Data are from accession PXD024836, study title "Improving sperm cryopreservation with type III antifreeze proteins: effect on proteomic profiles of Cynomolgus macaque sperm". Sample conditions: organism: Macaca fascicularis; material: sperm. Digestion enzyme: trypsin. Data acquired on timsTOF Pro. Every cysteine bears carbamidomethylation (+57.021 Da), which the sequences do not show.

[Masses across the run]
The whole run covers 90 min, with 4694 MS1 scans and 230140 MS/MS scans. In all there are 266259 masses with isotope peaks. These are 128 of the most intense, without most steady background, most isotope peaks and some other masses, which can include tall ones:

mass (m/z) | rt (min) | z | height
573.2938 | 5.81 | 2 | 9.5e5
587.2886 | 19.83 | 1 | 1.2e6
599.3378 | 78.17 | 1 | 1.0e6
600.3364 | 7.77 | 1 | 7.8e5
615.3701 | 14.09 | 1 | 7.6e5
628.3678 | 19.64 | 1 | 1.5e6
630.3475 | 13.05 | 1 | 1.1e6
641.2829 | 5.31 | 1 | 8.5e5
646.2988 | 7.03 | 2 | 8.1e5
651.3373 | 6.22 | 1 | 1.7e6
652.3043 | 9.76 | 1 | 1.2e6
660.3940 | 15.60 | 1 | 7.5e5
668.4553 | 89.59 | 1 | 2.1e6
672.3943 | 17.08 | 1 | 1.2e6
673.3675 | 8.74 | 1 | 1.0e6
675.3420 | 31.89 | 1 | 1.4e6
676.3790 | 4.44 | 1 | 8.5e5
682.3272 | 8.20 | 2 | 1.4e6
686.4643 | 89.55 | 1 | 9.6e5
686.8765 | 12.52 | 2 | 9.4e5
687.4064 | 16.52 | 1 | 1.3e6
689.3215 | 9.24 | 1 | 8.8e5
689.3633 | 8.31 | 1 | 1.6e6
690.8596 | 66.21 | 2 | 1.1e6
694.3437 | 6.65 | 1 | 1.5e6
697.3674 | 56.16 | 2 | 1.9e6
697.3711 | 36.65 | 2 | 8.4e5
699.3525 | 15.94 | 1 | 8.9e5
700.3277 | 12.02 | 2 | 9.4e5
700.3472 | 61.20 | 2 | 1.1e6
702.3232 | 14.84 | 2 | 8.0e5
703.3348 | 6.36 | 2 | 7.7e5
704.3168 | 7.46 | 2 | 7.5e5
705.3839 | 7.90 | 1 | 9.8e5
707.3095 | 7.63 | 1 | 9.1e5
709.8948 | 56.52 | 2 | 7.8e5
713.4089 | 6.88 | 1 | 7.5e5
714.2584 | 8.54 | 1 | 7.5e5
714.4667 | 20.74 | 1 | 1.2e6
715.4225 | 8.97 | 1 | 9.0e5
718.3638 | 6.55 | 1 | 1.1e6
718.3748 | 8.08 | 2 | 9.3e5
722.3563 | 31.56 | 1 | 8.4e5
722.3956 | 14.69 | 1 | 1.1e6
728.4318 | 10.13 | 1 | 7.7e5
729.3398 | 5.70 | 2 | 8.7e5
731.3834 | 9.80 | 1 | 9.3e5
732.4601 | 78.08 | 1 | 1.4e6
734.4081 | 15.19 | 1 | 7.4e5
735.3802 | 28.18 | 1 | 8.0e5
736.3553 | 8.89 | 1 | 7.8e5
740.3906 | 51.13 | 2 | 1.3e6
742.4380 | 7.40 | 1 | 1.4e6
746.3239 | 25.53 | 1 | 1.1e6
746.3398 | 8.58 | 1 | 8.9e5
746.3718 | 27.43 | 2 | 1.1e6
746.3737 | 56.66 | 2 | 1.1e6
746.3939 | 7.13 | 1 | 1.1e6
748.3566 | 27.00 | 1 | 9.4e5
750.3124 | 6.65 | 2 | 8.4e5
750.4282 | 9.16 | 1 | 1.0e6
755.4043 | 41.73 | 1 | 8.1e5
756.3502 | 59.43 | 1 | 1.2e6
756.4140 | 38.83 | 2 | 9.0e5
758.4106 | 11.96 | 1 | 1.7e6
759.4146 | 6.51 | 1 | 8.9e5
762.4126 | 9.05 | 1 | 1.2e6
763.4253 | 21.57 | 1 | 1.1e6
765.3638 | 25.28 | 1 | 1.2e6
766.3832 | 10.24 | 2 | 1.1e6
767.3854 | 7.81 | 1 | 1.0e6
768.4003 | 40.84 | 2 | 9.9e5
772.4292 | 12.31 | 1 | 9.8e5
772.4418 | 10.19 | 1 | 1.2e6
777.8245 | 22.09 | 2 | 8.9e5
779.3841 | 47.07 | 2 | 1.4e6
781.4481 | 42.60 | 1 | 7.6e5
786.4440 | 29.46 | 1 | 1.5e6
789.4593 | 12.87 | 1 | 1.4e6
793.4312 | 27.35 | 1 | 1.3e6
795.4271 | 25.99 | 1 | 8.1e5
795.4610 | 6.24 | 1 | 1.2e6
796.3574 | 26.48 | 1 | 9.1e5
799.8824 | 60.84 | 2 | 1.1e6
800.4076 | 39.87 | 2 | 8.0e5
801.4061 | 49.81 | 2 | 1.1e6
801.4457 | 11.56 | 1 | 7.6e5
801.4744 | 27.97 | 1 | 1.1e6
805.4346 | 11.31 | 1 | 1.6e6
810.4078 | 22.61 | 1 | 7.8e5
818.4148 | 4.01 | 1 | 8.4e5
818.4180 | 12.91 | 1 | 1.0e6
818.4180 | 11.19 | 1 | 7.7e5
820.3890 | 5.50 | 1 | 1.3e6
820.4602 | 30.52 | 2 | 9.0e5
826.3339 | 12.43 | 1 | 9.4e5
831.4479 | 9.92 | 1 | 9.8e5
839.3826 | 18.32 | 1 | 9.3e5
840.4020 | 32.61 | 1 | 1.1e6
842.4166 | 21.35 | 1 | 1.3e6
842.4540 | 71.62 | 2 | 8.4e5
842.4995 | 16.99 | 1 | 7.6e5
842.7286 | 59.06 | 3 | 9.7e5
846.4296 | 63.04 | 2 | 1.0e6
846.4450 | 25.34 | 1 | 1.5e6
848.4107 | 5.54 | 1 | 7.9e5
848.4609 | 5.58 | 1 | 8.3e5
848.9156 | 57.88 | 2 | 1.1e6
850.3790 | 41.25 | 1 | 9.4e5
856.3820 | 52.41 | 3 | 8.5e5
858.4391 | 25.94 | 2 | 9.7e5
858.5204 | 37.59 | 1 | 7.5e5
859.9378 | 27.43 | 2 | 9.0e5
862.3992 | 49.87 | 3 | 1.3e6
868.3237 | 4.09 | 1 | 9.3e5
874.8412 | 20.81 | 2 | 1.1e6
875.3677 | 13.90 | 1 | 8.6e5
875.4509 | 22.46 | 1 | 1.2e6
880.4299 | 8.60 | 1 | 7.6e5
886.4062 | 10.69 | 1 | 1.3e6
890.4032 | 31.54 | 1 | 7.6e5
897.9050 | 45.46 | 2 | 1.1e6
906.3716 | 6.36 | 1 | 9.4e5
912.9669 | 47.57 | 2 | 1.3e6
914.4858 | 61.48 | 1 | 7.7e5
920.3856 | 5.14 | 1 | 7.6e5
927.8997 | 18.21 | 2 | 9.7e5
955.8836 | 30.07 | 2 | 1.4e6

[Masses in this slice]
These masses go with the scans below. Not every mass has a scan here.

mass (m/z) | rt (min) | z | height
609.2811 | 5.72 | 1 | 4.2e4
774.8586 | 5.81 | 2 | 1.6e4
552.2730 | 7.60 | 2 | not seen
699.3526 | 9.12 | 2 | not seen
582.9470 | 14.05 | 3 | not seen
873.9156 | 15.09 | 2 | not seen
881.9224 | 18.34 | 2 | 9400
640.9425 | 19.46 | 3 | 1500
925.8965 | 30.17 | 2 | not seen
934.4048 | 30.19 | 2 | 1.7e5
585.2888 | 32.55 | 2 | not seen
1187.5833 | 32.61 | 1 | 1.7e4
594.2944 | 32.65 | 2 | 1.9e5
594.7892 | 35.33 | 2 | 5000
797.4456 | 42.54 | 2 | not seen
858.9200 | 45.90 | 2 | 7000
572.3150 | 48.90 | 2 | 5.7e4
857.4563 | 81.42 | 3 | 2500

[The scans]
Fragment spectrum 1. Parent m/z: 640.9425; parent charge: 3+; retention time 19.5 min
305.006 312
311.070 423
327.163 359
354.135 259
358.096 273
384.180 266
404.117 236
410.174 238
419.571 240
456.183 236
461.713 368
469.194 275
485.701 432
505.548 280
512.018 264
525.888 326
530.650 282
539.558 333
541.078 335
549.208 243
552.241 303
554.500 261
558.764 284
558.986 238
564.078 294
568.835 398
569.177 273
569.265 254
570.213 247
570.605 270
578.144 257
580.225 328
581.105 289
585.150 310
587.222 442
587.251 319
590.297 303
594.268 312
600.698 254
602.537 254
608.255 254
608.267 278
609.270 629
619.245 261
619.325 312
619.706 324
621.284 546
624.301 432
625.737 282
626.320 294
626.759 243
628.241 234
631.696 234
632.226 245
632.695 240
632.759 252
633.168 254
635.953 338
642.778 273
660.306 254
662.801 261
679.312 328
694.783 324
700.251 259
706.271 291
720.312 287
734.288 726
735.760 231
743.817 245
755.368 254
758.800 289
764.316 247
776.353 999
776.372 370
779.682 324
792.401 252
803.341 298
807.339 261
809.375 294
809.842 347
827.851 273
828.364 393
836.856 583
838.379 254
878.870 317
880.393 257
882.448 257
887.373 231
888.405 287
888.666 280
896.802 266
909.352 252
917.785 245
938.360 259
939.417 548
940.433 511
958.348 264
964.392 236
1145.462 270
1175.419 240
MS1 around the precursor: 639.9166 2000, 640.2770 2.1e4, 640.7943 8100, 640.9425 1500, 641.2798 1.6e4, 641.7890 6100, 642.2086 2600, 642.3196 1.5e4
Interpreted peaks:
384.18  y(3) +DLH
608.27  y(5) +SH
679.31  y(6) +A
776.37  y(7) +P
939.42  y(8) +Y
594.27  y(10)++ +FT
662.80  y(11)++ +H
836.86  y(14)++ +STC
887.37  y(15)++ +T
734.29  b(6)
1145.46  b(9) +FTY
827.85  y(14)-H2O++
964.39  b(8)-H2O
Leading candidate: FTSTCHFTYPASHDLH
Reliability: very likely

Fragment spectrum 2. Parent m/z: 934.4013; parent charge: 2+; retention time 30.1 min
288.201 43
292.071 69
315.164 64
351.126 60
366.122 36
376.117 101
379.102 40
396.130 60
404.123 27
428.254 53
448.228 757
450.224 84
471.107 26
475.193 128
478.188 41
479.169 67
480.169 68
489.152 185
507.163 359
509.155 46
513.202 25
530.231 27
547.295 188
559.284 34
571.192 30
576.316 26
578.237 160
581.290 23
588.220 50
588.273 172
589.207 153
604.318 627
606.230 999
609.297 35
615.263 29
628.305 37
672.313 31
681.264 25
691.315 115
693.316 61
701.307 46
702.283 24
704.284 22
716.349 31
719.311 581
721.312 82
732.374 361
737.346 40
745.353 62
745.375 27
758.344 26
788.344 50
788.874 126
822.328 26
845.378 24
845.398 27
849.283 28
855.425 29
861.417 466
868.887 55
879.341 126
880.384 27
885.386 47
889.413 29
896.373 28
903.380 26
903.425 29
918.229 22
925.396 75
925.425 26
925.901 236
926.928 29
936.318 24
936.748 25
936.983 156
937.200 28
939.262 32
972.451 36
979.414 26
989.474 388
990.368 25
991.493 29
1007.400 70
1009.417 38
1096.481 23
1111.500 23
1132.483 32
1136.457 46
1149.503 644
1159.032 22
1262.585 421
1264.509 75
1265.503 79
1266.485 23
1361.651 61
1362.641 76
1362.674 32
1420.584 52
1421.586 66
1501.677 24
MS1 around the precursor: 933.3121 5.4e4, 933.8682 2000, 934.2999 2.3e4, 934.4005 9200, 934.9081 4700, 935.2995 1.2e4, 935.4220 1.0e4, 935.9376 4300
Interpreted peaks:
288.20  y(2) +IR
448.23  y(3) +C
547.30  y(4) +V
604.32  y(5) +G
732.37  y(6) +Q
861.42  y(7) +E
989.47  y(8) +Q
1149.50  y(9) +C
1262.59  y(10) +L
1361.65  y(11) +V
745.35  y(12)++ +Q
788.87  y(13)++ +S
868.89  y(14)++ +C
292.07  b(2) +MC
379.10  b(3) +S
507.16  b(4) +Q
606.23  b(5) +V
719.31  b(6) +L
879.34  b(7) +C
1007.40  b(8) +Q
1264.51  b(10) +EQ
1420.58  b(12) +GV
972.45  y(8)-NH3
1132.48  y(9)-NH3
489.15  b(4)-H2O
588.22  b(5)-H2O
589.21  b(5)-NH3
701.31  b(6)-H2O
702.28  b(6)-NH3
990.37  b(8)-NH3
479.17  a(4)
578.24  a(5)
691.32  a(6)
925.40  precursor-H2O++
925.90  precursor-NH3++
315.16  internal SQV
475.19  internal CSQV
1265.50  b(10) M+1
1421.59  b(12) M+1
Leading candidate: MCSQVLCQEQGVCIR
Reliability: very likely

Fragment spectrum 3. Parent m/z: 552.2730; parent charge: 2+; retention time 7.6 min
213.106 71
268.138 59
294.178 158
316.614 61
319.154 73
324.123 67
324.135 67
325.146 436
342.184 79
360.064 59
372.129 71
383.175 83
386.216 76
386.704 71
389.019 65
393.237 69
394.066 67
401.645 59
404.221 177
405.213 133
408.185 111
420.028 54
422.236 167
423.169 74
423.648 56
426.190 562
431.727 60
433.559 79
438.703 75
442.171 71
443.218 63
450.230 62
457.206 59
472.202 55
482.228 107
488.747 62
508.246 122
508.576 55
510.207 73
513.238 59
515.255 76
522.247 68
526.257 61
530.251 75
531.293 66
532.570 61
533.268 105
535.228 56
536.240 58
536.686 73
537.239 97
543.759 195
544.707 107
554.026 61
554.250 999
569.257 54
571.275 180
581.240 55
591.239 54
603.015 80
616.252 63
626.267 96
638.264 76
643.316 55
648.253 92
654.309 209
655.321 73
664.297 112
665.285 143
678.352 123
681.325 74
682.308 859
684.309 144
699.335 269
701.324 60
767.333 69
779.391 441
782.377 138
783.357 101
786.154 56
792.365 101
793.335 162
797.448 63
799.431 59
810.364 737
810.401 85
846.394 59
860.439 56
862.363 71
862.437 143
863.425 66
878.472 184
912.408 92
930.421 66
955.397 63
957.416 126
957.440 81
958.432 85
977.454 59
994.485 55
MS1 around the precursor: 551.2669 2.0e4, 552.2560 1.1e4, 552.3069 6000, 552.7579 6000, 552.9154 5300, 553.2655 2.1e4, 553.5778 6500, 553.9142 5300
Interpreted peaks:
294.18  y(2) +FK
422.24  y(3) +Q
678.35  y(5) +QQ
779.39  y(6) +T
878.47  y(7) +V
325.15  b(3) +QD[Dehydrated]V
426.19  b(4) +T
554.25  b(5) +Q
682.31  b(6) +Q
810.36  b(7) +Q
957.44  b(8) +F
404.22  y(3)-H2O
405.21  y(3)-NH3
533.27  y(4)-NH3
860.44  y(7)-H2O
408.19  b(4)-H2O
536.24  b(5)-H2O
664.30  b(6)-H2O
665.29  b(6)-NH3
792.37  b(7)-H2O
793.34  b(7)-NH3
526.26  a(5)
654.31  a(6)
543.76  precursor-NH3++
Leading candidate: QD[Dehydrated]VTQQQFK
Reliability: very likely

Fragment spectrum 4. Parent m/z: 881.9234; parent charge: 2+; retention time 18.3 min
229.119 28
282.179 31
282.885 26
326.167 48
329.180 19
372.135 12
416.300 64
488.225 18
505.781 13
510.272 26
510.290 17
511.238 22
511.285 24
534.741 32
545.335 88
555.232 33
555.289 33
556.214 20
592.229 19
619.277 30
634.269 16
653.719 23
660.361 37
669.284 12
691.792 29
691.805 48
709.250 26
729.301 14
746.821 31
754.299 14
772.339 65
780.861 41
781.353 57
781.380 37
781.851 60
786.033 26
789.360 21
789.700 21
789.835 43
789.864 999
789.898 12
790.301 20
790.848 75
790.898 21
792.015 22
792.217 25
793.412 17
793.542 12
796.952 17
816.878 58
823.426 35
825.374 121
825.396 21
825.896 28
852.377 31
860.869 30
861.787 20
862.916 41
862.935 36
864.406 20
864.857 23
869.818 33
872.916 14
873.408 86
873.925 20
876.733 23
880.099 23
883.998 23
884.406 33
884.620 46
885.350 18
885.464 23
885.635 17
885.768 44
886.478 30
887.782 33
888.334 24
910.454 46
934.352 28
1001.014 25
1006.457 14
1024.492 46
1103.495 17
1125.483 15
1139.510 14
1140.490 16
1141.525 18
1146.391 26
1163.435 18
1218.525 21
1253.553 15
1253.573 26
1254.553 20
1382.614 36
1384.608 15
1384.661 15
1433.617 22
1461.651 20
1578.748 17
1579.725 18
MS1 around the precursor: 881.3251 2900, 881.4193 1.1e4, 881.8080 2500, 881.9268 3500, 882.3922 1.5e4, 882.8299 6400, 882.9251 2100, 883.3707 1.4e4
Interpreted peaks:
416.30  y(3) +LKR
545.34  y(4) +E
660.36  y(5) +D
823.43  y(6) +Y
910.45  y(7) +S
1024.49  y(8) +N
1139.51  y(9) +D
1253.57  y(10) +N
1382.61  y(11) +E
691.81  y(11)++
1578.75  y(13) +PV
789.86  y(13)++
825.40  y(14)++ +A
282.18  b(3) +IAP
510.29  b(5) +VE
1103.50  b(10)
1218.53  b(11) +D
780.86  y(13)-H2O++
781.35  y(13)-NH3++
816.88  y(14)-NH3++
872.92  precursor-H2O++
873.41  precursor-NH3++
229.12  internal VE
326.17  internal PVE
669.28  internal PVENDN
781.85  y(13)-NH3++ M+1
825.90  y(14)++ M+1
Leading candidate: IAPVENDNSYDELKR
Reliability: near certain

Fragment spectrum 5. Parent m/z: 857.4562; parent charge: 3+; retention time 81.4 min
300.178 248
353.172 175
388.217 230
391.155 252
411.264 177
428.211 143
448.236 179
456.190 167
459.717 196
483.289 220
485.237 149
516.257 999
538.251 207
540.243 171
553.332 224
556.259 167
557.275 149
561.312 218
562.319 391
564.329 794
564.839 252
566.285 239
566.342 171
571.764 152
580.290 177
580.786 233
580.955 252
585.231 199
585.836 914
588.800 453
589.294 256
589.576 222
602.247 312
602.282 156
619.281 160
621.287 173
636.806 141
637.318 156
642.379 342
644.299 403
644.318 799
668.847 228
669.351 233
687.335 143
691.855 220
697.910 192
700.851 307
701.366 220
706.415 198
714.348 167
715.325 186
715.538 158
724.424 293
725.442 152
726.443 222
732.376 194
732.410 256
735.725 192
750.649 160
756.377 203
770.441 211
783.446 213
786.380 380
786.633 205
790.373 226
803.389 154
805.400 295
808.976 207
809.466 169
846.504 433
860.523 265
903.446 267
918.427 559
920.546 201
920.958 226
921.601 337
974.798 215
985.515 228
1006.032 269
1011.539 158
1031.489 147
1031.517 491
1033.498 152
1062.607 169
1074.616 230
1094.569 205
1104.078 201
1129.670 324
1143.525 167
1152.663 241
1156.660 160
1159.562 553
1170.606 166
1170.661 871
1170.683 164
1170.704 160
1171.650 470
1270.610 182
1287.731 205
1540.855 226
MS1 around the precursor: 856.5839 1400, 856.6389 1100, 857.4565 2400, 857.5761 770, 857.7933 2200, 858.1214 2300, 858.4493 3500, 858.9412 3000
Interpreted peaks:
1170.68  y(10)
585.84  y(10)++
642.38  y(11)++ +L
706.42  y(12)++ +Q
770.44  y(13)++ +Q
619.28  b(5)
732.38  b(6) +L
803.39  b(7) +A
918.43  b(8) +D
1031.52  b(9) +L
1159.56  b(10) +Q
1152.66  y(10)-H2O
697.91  y(12)-NH3++
602.25  b(5)-NH3
714.35  b(6)-H2O
786.38  b(7)-NH3
1270.61  b(11)-NH3
428.21  internal QLAD
483.29  internal LQQL
485.24  internal DLQQ
Leading candidate: QFQSQLADLQQLPDILKITEAK[Carbamyl]
Reliability: long shot

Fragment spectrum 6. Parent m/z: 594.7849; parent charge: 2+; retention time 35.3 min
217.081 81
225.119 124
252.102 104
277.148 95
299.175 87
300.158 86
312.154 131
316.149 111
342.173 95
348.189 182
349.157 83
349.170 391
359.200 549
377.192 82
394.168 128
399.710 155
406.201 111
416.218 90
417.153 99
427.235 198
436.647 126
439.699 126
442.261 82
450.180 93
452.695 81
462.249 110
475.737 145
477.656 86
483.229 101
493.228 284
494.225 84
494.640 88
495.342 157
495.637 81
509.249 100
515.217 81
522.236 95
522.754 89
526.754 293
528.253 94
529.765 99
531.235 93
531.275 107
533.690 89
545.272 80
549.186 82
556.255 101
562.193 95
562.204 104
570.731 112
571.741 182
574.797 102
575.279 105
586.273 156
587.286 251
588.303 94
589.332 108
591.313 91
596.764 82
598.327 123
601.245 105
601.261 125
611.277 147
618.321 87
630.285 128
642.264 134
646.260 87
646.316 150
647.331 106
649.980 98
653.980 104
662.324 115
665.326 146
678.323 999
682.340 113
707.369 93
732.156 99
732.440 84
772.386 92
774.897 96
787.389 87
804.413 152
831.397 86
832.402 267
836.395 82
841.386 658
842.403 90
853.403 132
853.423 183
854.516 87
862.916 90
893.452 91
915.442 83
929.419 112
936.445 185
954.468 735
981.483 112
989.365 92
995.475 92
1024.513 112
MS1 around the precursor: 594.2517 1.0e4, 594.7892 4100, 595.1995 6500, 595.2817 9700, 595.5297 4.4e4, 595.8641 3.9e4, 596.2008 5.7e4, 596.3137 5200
Interpreted peaks:
349.17  y(3) +SN[Deamidated]K
462.25  y(4) +L
678.32  y(6) +SE
841.39  y(7) +Y
954.47  y(8) +L
348.19  b(3) +SFL
586.27  precursor-NH3++
316.15  internal LSN[Deamidated]
493.23  internal LYSE
Leading candidate: SFLYSELSN[Deamidated]K
Reliability: near certain

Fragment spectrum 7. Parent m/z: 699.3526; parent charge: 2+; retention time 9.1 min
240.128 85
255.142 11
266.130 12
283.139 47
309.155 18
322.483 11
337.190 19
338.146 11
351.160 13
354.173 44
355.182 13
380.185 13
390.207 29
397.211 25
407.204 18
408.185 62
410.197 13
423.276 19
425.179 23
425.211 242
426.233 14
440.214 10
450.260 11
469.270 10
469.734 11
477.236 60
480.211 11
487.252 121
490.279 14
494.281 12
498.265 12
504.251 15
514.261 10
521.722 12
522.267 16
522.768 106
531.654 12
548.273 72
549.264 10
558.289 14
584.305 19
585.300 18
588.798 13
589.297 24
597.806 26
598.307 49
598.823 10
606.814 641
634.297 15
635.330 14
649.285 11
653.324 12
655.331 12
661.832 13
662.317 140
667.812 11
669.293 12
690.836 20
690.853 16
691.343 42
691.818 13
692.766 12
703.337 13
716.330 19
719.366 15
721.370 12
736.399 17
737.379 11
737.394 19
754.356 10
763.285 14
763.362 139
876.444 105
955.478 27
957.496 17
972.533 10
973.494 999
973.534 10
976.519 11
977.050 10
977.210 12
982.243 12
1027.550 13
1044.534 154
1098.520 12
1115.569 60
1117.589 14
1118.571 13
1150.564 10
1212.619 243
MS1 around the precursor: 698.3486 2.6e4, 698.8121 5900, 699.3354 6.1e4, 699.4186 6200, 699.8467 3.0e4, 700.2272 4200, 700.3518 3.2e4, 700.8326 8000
Interpreted peaks:
390.21  y(3) +SQR
477.24  y(4) +S
548.27  y(5) +A
662.32  y(6) +N
763.36  y(7) +T
876.44  y(8) +L
973.49  y(9) +P
487.25  y(9)++
1044.53  y(10) +A
522.77  y(10)++
1115.57  y(11) +A
558.29  y(11)++
1212.62  y(12) +P
606.81  y(12)++
283.14  b(3) +GQP
354.17  b(4) +A
425.21  b(5) +A
522.27  b(6) +P
955.48  y(9)-H2O
514.26  y(10)-NH3++
597.81  y(12)-H2O++
598.31  y(12)-NH3++
661.83  y(13)-H2O++
407.20  b(5)-H2O
408.19  b(5)-NH3
504.25  b(6)-H2O
719.37  b(8)-NH3
255.14  a(3)
690.84  precursor-NH3++
426.23  internal PLTN
Leading candidate: GQPAAPLTNASSQR
Reliability: near certain

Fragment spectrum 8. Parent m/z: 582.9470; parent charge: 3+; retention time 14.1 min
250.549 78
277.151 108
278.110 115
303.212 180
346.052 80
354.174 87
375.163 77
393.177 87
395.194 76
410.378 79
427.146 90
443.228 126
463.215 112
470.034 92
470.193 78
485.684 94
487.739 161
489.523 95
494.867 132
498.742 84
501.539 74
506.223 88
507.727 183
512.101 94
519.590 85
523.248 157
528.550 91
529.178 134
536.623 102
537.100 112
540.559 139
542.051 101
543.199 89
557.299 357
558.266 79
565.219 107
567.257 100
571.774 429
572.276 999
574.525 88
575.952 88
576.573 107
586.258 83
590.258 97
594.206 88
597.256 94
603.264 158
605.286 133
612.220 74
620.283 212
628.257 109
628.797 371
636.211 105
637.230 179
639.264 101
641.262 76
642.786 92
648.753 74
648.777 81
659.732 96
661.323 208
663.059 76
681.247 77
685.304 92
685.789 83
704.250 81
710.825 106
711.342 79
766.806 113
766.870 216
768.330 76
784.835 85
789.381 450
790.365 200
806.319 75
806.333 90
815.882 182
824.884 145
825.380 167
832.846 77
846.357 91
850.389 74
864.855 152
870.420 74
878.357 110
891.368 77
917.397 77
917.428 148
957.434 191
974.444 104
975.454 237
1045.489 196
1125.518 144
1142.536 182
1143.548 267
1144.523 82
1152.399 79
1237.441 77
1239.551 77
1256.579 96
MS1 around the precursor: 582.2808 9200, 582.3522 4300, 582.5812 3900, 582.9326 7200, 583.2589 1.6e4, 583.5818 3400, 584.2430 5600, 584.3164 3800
Interpreted peaks:
303.21  y(2) +RK
661.32  y(5) +DQD
789.38  y(6) +Q
395.19  y(6)++
917.43  y(7) +Q
974.44  y(8) +G
487.74  y(8)++
1045.49  y(9) +A
523.25  y(9)++
1142.54  y(10) +P
571.77  y(10)++
1256.58  y(11) +N
628.80  y(11)++
766.87  y(13)++ +LY
605.29  b(5)
957.43  y(8)-NH3
1125.52  y(10)-NH3
1239.55  y(11)-NH3
620.28  y(11)-NH3++
815.88  y(14)-NH3++
685.30  b(6)-NH3
354.17  internal PAGQ
375.16  internal YNP
506.22  internal DLYN
597.26  internal PAGQQD
Leading candidate: VDLYNPAGQQDQDRK
Reliability: near certain

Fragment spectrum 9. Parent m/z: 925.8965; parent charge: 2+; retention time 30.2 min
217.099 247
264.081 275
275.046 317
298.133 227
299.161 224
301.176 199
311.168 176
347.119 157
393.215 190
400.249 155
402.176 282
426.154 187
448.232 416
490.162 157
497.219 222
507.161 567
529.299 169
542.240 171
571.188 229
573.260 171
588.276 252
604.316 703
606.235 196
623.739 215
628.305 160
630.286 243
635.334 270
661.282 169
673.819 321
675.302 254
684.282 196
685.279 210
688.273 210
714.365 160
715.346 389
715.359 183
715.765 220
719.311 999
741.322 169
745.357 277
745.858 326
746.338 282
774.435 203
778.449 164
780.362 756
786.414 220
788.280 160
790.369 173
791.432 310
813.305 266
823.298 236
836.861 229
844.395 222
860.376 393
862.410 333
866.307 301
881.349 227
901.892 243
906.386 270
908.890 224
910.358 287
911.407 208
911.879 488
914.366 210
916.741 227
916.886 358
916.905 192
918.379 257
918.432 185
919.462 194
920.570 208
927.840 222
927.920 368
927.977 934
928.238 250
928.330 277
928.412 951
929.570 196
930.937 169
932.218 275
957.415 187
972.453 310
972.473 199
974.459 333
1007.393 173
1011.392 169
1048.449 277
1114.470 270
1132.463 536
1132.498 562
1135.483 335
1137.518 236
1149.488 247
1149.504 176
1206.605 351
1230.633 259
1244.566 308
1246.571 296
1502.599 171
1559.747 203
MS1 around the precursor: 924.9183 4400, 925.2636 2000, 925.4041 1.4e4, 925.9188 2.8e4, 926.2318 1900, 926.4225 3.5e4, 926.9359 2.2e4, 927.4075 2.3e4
Against scan 2, this peptide measures about 17.01 Da lighter. Recurring here: that scan's b(4), b(5), b(6), b(8), y(3) and y(5). Moved by the same mass, divided by the ion's charge: scan 2's y(6) to 715.36, y(7) to 844.40, y(8) to 972.45, y(9) to 1132.50, y(13)++ to 780.36.
Interpreted peaks:
448.23  y(3) +CIR
604.32  y(5) +GV
715.36  y(6) +Q[Ammonia-loss]
844.40  y(7) +E
972.45  y(8) +Q
1132.50  y(9) +C
1559.75  y(13)
780.36  y(13)++
860.38  y(14)++ +C
507.16  b(4)
606.24  b(5) +V
719.31  b(6) +L
1007.39  b(8) +CQ
1114.47  y(9)-H2O
264.08  a(2)
916.91  precursor-H2O++
402.18  internal LCQ
Leading candidate: MCSQVLCQEQ[Ammonia-loss]GVCIR
Reliability: likely

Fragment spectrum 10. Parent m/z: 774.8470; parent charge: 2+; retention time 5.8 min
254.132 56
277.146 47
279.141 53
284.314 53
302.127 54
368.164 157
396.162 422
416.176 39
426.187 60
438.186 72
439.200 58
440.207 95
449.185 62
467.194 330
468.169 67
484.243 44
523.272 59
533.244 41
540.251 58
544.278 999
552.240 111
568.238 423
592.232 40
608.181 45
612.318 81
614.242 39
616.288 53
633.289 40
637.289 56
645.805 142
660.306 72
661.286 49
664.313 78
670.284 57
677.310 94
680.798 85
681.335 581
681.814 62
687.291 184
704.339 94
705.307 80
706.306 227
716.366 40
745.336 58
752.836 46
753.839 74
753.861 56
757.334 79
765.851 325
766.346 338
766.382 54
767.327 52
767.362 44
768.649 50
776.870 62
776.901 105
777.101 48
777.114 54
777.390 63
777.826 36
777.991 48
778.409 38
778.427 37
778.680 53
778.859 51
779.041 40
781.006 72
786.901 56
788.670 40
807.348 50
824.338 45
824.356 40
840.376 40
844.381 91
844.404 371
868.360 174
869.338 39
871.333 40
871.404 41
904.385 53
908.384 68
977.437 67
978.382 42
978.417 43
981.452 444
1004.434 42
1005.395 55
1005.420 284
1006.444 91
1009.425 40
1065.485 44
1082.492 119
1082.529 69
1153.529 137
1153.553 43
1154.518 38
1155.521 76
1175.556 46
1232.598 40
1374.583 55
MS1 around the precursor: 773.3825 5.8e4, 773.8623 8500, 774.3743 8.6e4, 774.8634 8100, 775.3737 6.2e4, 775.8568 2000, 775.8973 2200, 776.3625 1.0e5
Interpreted peaks:
544.28  y(5)
681.34  y(6) +H
844.40  y(7) +Y
981.45  y(8) +H
1082.49  y(9) +T
1153.55  y(10) +A
645.81  y(11)++ +H
396.16  b(3) +[Gln->pyro-Glu]-QFH
467.19  b(4) +A
568.24  b(5) +T
705.31  b(6) +H
868.36  b(7) +Y
1005.42  b(8) +H
1374.58  b(12)
664.31  y(6)-NH3
1065.49  y(9)-NH3
533.24  y(9)-NH3++
637.29  y(11)-NH3++
449.19  b(4)-H2O
687.29  b(6)-H2O
368.16  a(3)
540.25  a(5)
677.31  a(6)
765.85  precursor-H2O++
766.35  precursor-NH3++
438.19  internal HYH
Leading candidate: [Gln->pyro-Glu]-QFHATHYHPSNAR
Reliability: near certain

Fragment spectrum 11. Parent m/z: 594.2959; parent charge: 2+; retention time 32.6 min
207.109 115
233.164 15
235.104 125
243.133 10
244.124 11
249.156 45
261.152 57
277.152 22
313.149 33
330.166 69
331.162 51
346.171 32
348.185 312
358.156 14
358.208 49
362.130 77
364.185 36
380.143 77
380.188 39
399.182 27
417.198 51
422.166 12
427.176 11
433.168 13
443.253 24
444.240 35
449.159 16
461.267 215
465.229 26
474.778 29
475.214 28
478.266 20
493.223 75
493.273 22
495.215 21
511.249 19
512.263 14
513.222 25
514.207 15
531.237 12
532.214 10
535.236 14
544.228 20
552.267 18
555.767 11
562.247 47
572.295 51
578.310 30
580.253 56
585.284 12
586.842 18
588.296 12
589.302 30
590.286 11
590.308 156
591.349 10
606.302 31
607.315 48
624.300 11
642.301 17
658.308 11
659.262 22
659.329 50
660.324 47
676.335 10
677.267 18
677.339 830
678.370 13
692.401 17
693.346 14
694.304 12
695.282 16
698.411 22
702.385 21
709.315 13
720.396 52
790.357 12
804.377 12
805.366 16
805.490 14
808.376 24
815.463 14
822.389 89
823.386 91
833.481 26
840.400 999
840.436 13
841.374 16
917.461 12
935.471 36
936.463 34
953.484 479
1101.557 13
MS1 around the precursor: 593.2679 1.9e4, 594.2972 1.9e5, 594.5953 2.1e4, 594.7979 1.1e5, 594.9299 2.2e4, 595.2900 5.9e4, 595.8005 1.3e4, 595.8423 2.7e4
Compared with scan 6, the neutral mass is about 0.98 Da lighter. The peaks in common include that scan's b(3). Shifted by that mass: that scan's y(4) to 461.27, y(6) to 677.34, y(8) to 953.48.
Interpreted peaks:
261.15  y(2) +NK
461.27  y(4) +LS
590.31  y(5) +E
677.34  y(6) +S
953.48  y(8) +LY
235.10  b(2) +SF
348.19  b(3) +L
511.25  b(4) +Y
840.40  b(7) +SEL
244.12  y(2)-NH3
443.25  y(4)-H2O
444.24  y(4)-NH3
572.30  y(5)-H2O
659.33  y(6)-H2O
330.17  y(6)-H2O++
935.47  y(8)-H2O
936.46  y(8)-NH3
709.32  b(6)-H2O
822.39  b(7)-H2O
207.11  a(2)
585.28  precursor-H2O++
243.13  internal EL
249.16  internal LY-CO
277.15  internal LY
346.17  internal LYS-H2O
362.13  internal YSE-H2O
364.19  internal LYS
380.14  internal YSE
493.22  internal LYSE
823.39  b(7)-H2O M+1
Leading candidate: SFLYSELSNK
Reliability: near certain

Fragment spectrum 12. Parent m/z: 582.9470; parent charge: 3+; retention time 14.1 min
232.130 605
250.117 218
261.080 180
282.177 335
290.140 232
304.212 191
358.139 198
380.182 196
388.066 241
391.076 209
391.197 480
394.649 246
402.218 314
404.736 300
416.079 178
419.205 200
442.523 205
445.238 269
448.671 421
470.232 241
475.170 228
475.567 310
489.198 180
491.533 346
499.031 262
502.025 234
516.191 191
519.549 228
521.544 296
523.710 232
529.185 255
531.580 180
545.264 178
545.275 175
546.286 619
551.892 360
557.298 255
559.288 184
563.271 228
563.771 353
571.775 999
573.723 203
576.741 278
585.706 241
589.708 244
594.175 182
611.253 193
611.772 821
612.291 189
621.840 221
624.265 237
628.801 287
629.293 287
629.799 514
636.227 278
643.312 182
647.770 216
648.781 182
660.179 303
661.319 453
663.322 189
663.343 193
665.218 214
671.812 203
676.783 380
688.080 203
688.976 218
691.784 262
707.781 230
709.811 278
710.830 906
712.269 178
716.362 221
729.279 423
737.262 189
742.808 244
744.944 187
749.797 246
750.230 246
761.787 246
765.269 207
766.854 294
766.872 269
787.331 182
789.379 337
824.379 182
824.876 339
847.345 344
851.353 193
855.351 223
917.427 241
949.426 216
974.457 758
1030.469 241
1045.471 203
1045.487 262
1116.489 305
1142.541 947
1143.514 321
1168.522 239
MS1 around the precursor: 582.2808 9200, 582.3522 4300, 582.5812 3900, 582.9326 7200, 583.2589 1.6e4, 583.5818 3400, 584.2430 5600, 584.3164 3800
The same precursor as scan 8 and at about the same time. Shared peaks include scan 8's y(6), y(7), y(8), y(9), y(10), y(10)++, y(11)++ and y(13)++.
Interpreted peaks:
546.29  y(4)
661.32  y(5) +D
789.38  y(6) +Q
917.43  y(7) +Q
974.46  y(8) +G
1045.49  y(9) +A
1142.54  y(10) +P
571.78  y(10)++
628.80  y(11)++ +N
766.87  y(13)++ +LY
824.38  y(14)++ +D
643.31  y(5)-H2O
563.27  y(10)-NH3++
824.88  y(14)++ M+1
Leading candidate: VDLYNPAGQQDQDRK
Reliability: near certain

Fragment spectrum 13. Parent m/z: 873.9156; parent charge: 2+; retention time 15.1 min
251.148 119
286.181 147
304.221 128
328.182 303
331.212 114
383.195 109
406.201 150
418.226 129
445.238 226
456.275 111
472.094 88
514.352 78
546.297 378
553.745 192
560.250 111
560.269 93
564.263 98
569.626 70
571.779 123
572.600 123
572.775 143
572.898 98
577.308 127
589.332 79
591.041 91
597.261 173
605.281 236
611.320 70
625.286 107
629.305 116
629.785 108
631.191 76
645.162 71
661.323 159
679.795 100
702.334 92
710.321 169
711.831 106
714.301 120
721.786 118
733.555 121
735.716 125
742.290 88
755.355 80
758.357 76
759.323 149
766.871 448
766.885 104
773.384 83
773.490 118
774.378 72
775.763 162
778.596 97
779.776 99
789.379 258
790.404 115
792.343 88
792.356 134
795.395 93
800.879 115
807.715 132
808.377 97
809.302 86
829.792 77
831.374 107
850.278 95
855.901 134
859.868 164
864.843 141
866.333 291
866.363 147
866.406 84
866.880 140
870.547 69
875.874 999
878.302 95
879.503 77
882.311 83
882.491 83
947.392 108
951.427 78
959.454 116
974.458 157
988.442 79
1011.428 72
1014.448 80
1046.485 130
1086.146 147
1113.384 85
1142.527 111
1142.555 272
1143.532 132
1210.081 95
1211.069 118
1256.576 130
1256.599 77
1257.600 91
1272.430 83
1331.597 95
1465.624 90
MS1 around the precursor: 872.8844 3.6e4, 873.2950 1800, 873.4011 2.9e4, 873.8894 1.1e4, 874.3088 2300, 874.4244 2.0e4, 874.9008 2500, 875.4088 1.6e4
Same neutral mass as scan 8, in a different charge state. The peaks in common include scan 8's b(5), y(5), y(6), y(8), y(10), y(10)++, y(11) and y(13)++.
Interpreted peaks:
546.30  y(4)
661.32  y(5) +D
789.38  y(6) +Q
974.46  y(8) +GQ
1142.56  y(10) +PA
571.78  y(10)++
1256.60  y(11) +N
710.32  y(12)++ +Y
766.87  y(13)++ +L
328.18  b(3) +VDL
605.28  b(5) +YN
702.33  b(6) +P
773.38  b(7) +A
800.88  b(14)++
286.18  y(2)-NH3
758.36  y(13)-NH3++
755.36  b(7)-H2O
792.36  b(14)-NH3++
597.26  internal PAGQQD
1257.60  y(11) M+1
Leading candidate: VDLYNPAGQQDQDRK
Reliability: near certain

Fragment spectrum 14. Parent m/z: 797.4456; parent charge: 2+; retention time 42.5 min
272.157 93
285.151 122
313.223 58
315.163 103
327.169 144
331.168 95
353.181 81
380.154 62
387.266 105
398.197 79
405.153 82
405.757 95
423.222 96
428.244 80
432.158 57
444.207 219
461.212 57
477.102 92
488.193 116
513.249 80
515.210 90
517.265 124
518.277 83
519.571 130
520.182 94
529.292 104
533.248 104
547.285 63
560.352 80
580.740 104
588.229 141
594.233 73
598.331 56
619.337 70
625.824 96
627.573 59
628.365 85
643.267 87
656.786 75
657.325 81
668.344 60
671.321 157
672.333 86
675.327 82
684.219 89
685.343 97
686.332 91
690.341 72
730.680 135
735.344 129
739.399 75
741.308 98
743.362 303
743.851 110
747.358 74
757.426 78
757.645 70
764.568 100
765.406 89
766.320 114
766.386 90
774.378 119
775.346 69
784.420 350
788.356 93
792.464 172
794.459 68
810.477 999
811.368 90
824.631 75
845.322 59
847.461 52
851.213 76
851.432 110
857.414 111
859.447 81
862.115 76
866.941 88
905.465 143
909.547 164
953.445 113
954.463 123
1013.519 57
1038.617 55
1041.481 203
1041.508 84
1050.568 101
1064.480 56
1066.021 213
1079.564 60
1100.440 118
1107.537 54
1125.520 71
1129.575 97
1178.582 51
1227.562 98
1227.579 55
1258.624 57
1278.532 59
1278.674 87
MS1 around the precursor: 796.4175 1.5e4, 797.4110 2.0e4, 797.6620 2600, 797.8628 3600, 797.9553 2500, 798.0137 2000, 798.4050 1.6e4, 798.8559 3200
Interpreted peaks:
387.27  y(3) +VLR
810.48  y(7)
909.55  y(8) +V
315.16  b(3) +INS
444.21  b(4) +E
685.34  b(6) +LQ
784.42  b(7) +V
1079.56  b(10) +PPT
792.46  y(7)-H2O
Leading candidate: INSELQVPPTQVLR
Reliability: very likely

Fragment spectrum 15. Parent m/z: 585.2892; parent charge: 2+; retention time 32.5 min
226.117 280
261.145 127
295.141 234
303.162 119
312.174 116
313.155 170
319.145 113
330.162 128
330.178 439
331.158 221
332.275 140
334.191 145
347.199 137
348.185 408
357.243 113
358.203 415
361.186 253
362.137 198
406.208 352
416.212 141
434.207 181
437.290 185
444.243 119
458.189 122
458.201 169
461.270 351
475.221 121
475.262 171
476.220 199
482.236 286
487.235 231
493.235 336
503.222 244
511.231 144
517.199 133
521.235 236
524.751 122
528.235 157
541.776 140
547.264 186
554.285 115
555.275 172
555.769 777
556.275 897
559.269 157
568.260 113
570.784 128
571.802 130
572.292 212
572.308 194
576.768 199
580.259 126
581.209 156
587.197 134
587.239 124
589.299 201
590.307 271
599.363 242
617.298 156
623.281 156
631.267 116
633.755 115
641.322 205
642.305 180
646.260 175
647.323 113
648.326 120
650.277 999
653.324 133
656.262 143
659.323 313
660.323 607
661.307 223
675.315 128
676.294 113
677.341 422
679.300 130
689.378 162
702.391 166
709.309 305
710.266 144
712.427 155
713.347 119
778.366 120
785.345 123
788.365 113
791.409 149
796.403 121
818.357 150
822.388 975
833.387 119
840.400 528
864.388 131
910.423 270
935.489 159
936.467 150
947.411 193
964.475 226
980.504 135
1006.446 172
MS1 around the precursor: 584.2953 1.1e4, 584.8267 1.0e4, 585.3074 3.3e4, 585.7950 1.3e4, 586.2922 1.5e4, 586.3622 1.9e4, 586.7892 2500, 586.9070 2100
Against scan 11, this peptide measures about 18.01 Da lighter. The peaks in common include scan 11's y(4), y(5) and y(6). Moved by the same mass: that scan's b(3) to 330.18, b(4) to 493.24, b(7) to 822.39.
Interpreted peaks:
348.19  y(3) +SNK
461.27  y(4) +L
590.31  y(5) +E
677.34  y(6) +S
840.40  y(7) +Y
330.18  b(3) +S[Dehydrated]FL
493.24  b(4) +Y
580.26  b(5) +S
709.31  b(6) +E
822.39  b(7) +L
331.16  y(3)-NH3
444.24  y(4)-NH3
572.31  y(5)-H2O
659.32  y(6)-H2O
660.32  y(6)-NH3
330.16  y(6)-H2O++
935.49  y(8)-H2O
936.47  y(8)-NH3
541.78  y(9)-H2O++
312.17  b(3)-H2O
475.22  b(4)-H2O
1006.45  b(9)-NH3
576.77  precursor-NH3++
Leading candidate: S[Dehydrated]FLYSELSNK
Reliability: likely

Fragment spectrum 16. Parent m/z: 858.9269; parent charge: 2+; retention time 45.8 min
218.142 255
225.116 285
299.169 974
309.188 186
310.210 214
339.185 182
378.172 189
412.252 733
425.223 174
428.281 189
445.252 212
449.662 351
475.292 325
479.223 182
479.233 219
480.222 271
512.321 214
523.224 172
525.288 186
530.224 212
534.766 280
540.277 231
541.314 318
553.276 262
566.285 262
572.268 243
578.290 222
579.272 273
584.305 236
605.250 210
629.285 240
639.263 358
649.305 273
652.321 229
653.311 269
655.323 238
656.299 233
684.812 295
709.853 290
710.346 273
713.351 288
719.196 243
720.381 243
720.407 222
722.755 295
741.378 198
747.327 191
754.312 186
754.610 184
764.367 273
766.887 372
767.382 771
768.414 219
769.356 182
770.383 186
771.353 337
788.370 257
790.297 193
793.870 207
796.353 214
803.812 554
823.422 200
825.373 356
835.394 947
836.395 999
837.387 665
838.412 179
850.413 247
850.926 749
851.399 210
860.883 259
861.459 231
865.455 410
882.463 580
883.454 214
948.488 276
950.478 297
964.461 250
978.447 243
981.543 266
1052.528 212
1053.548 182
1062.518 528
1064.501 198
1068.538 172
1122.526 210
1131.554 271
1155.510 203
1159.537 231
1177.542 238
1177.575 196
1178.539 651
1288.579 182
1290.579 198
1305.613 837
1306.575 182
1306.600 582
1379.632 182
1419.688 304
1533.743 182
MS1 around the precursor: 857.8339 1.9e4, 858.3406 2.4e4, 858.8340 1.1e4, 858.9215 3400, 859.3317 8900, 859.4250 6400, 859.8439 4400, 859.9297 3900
Interpreted peaks:
479.23  y(4)
578.29  y(5) +V
764.37  y(7) +DA
835.39  y(8) +A
948.49  y(9) +I
1062.52  y(10) +N
1177.54  y(11) +D
1305.61  y(12) +Q
653.31  y(12)++
709.85  y(13)++ +L
299.17  b(3) +NAL
412.25  b(4) +L
882.46  b(8)
1068.54  b(10) +AD
747.33  y(7)-NH3
1159.54  y(11)-H2O
1288.58  y(12)-NH3
865.46  b(8)-NH3
1122.53  b(11)-NH3
850.41  precursor-NH3++
836.40  y(8) M+1
Leading candidate: NALLQDNIADAVTCAK
Reliability: near certain

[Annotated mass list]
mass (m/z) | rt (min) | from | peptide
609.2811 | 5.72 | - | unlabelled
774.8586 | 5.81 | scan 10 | [Gln->pyro-Glu]-QFHATHYHPSNAR
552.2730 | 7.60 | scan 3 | QD[Dehydrated]VTQQQFK
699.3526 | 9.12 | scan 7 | GQPAAPLTNASSQR
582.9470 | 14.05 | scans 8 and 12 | VDLYNPAGQQDQDRK
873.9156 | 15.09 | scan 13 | VDLYNPAGQQDQDRK
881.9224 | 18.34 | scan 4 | IAPVENDNSYDELKR
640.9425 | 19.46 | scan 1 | FTSTCHFTYPASHDLH
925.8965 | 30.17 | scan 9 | MCSQVLCQEQ[Ammonia-loss]GVCIR (uncertain)
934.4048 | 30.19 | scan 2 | MCSQVLCQEQGVCIR
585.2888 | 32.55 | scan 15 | S[Dehydrated]FLYSELSNK (uncertain)
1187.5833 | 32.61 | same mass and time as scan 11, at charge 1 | SFLYSELSNK
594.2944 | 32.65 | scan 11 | SFLYSELSNK
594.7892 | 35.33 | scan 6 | SFLYSELSN[Deamidated]K
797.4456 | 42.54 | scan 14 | INSELQVPPTQVLR
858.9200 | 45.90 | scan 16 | NALLQDNIADAVTCAK
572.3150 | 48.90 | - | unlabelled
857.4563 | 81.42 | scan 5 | QFQSQLADLQQLPDILKITEAK[Carbamyl] (only a guess)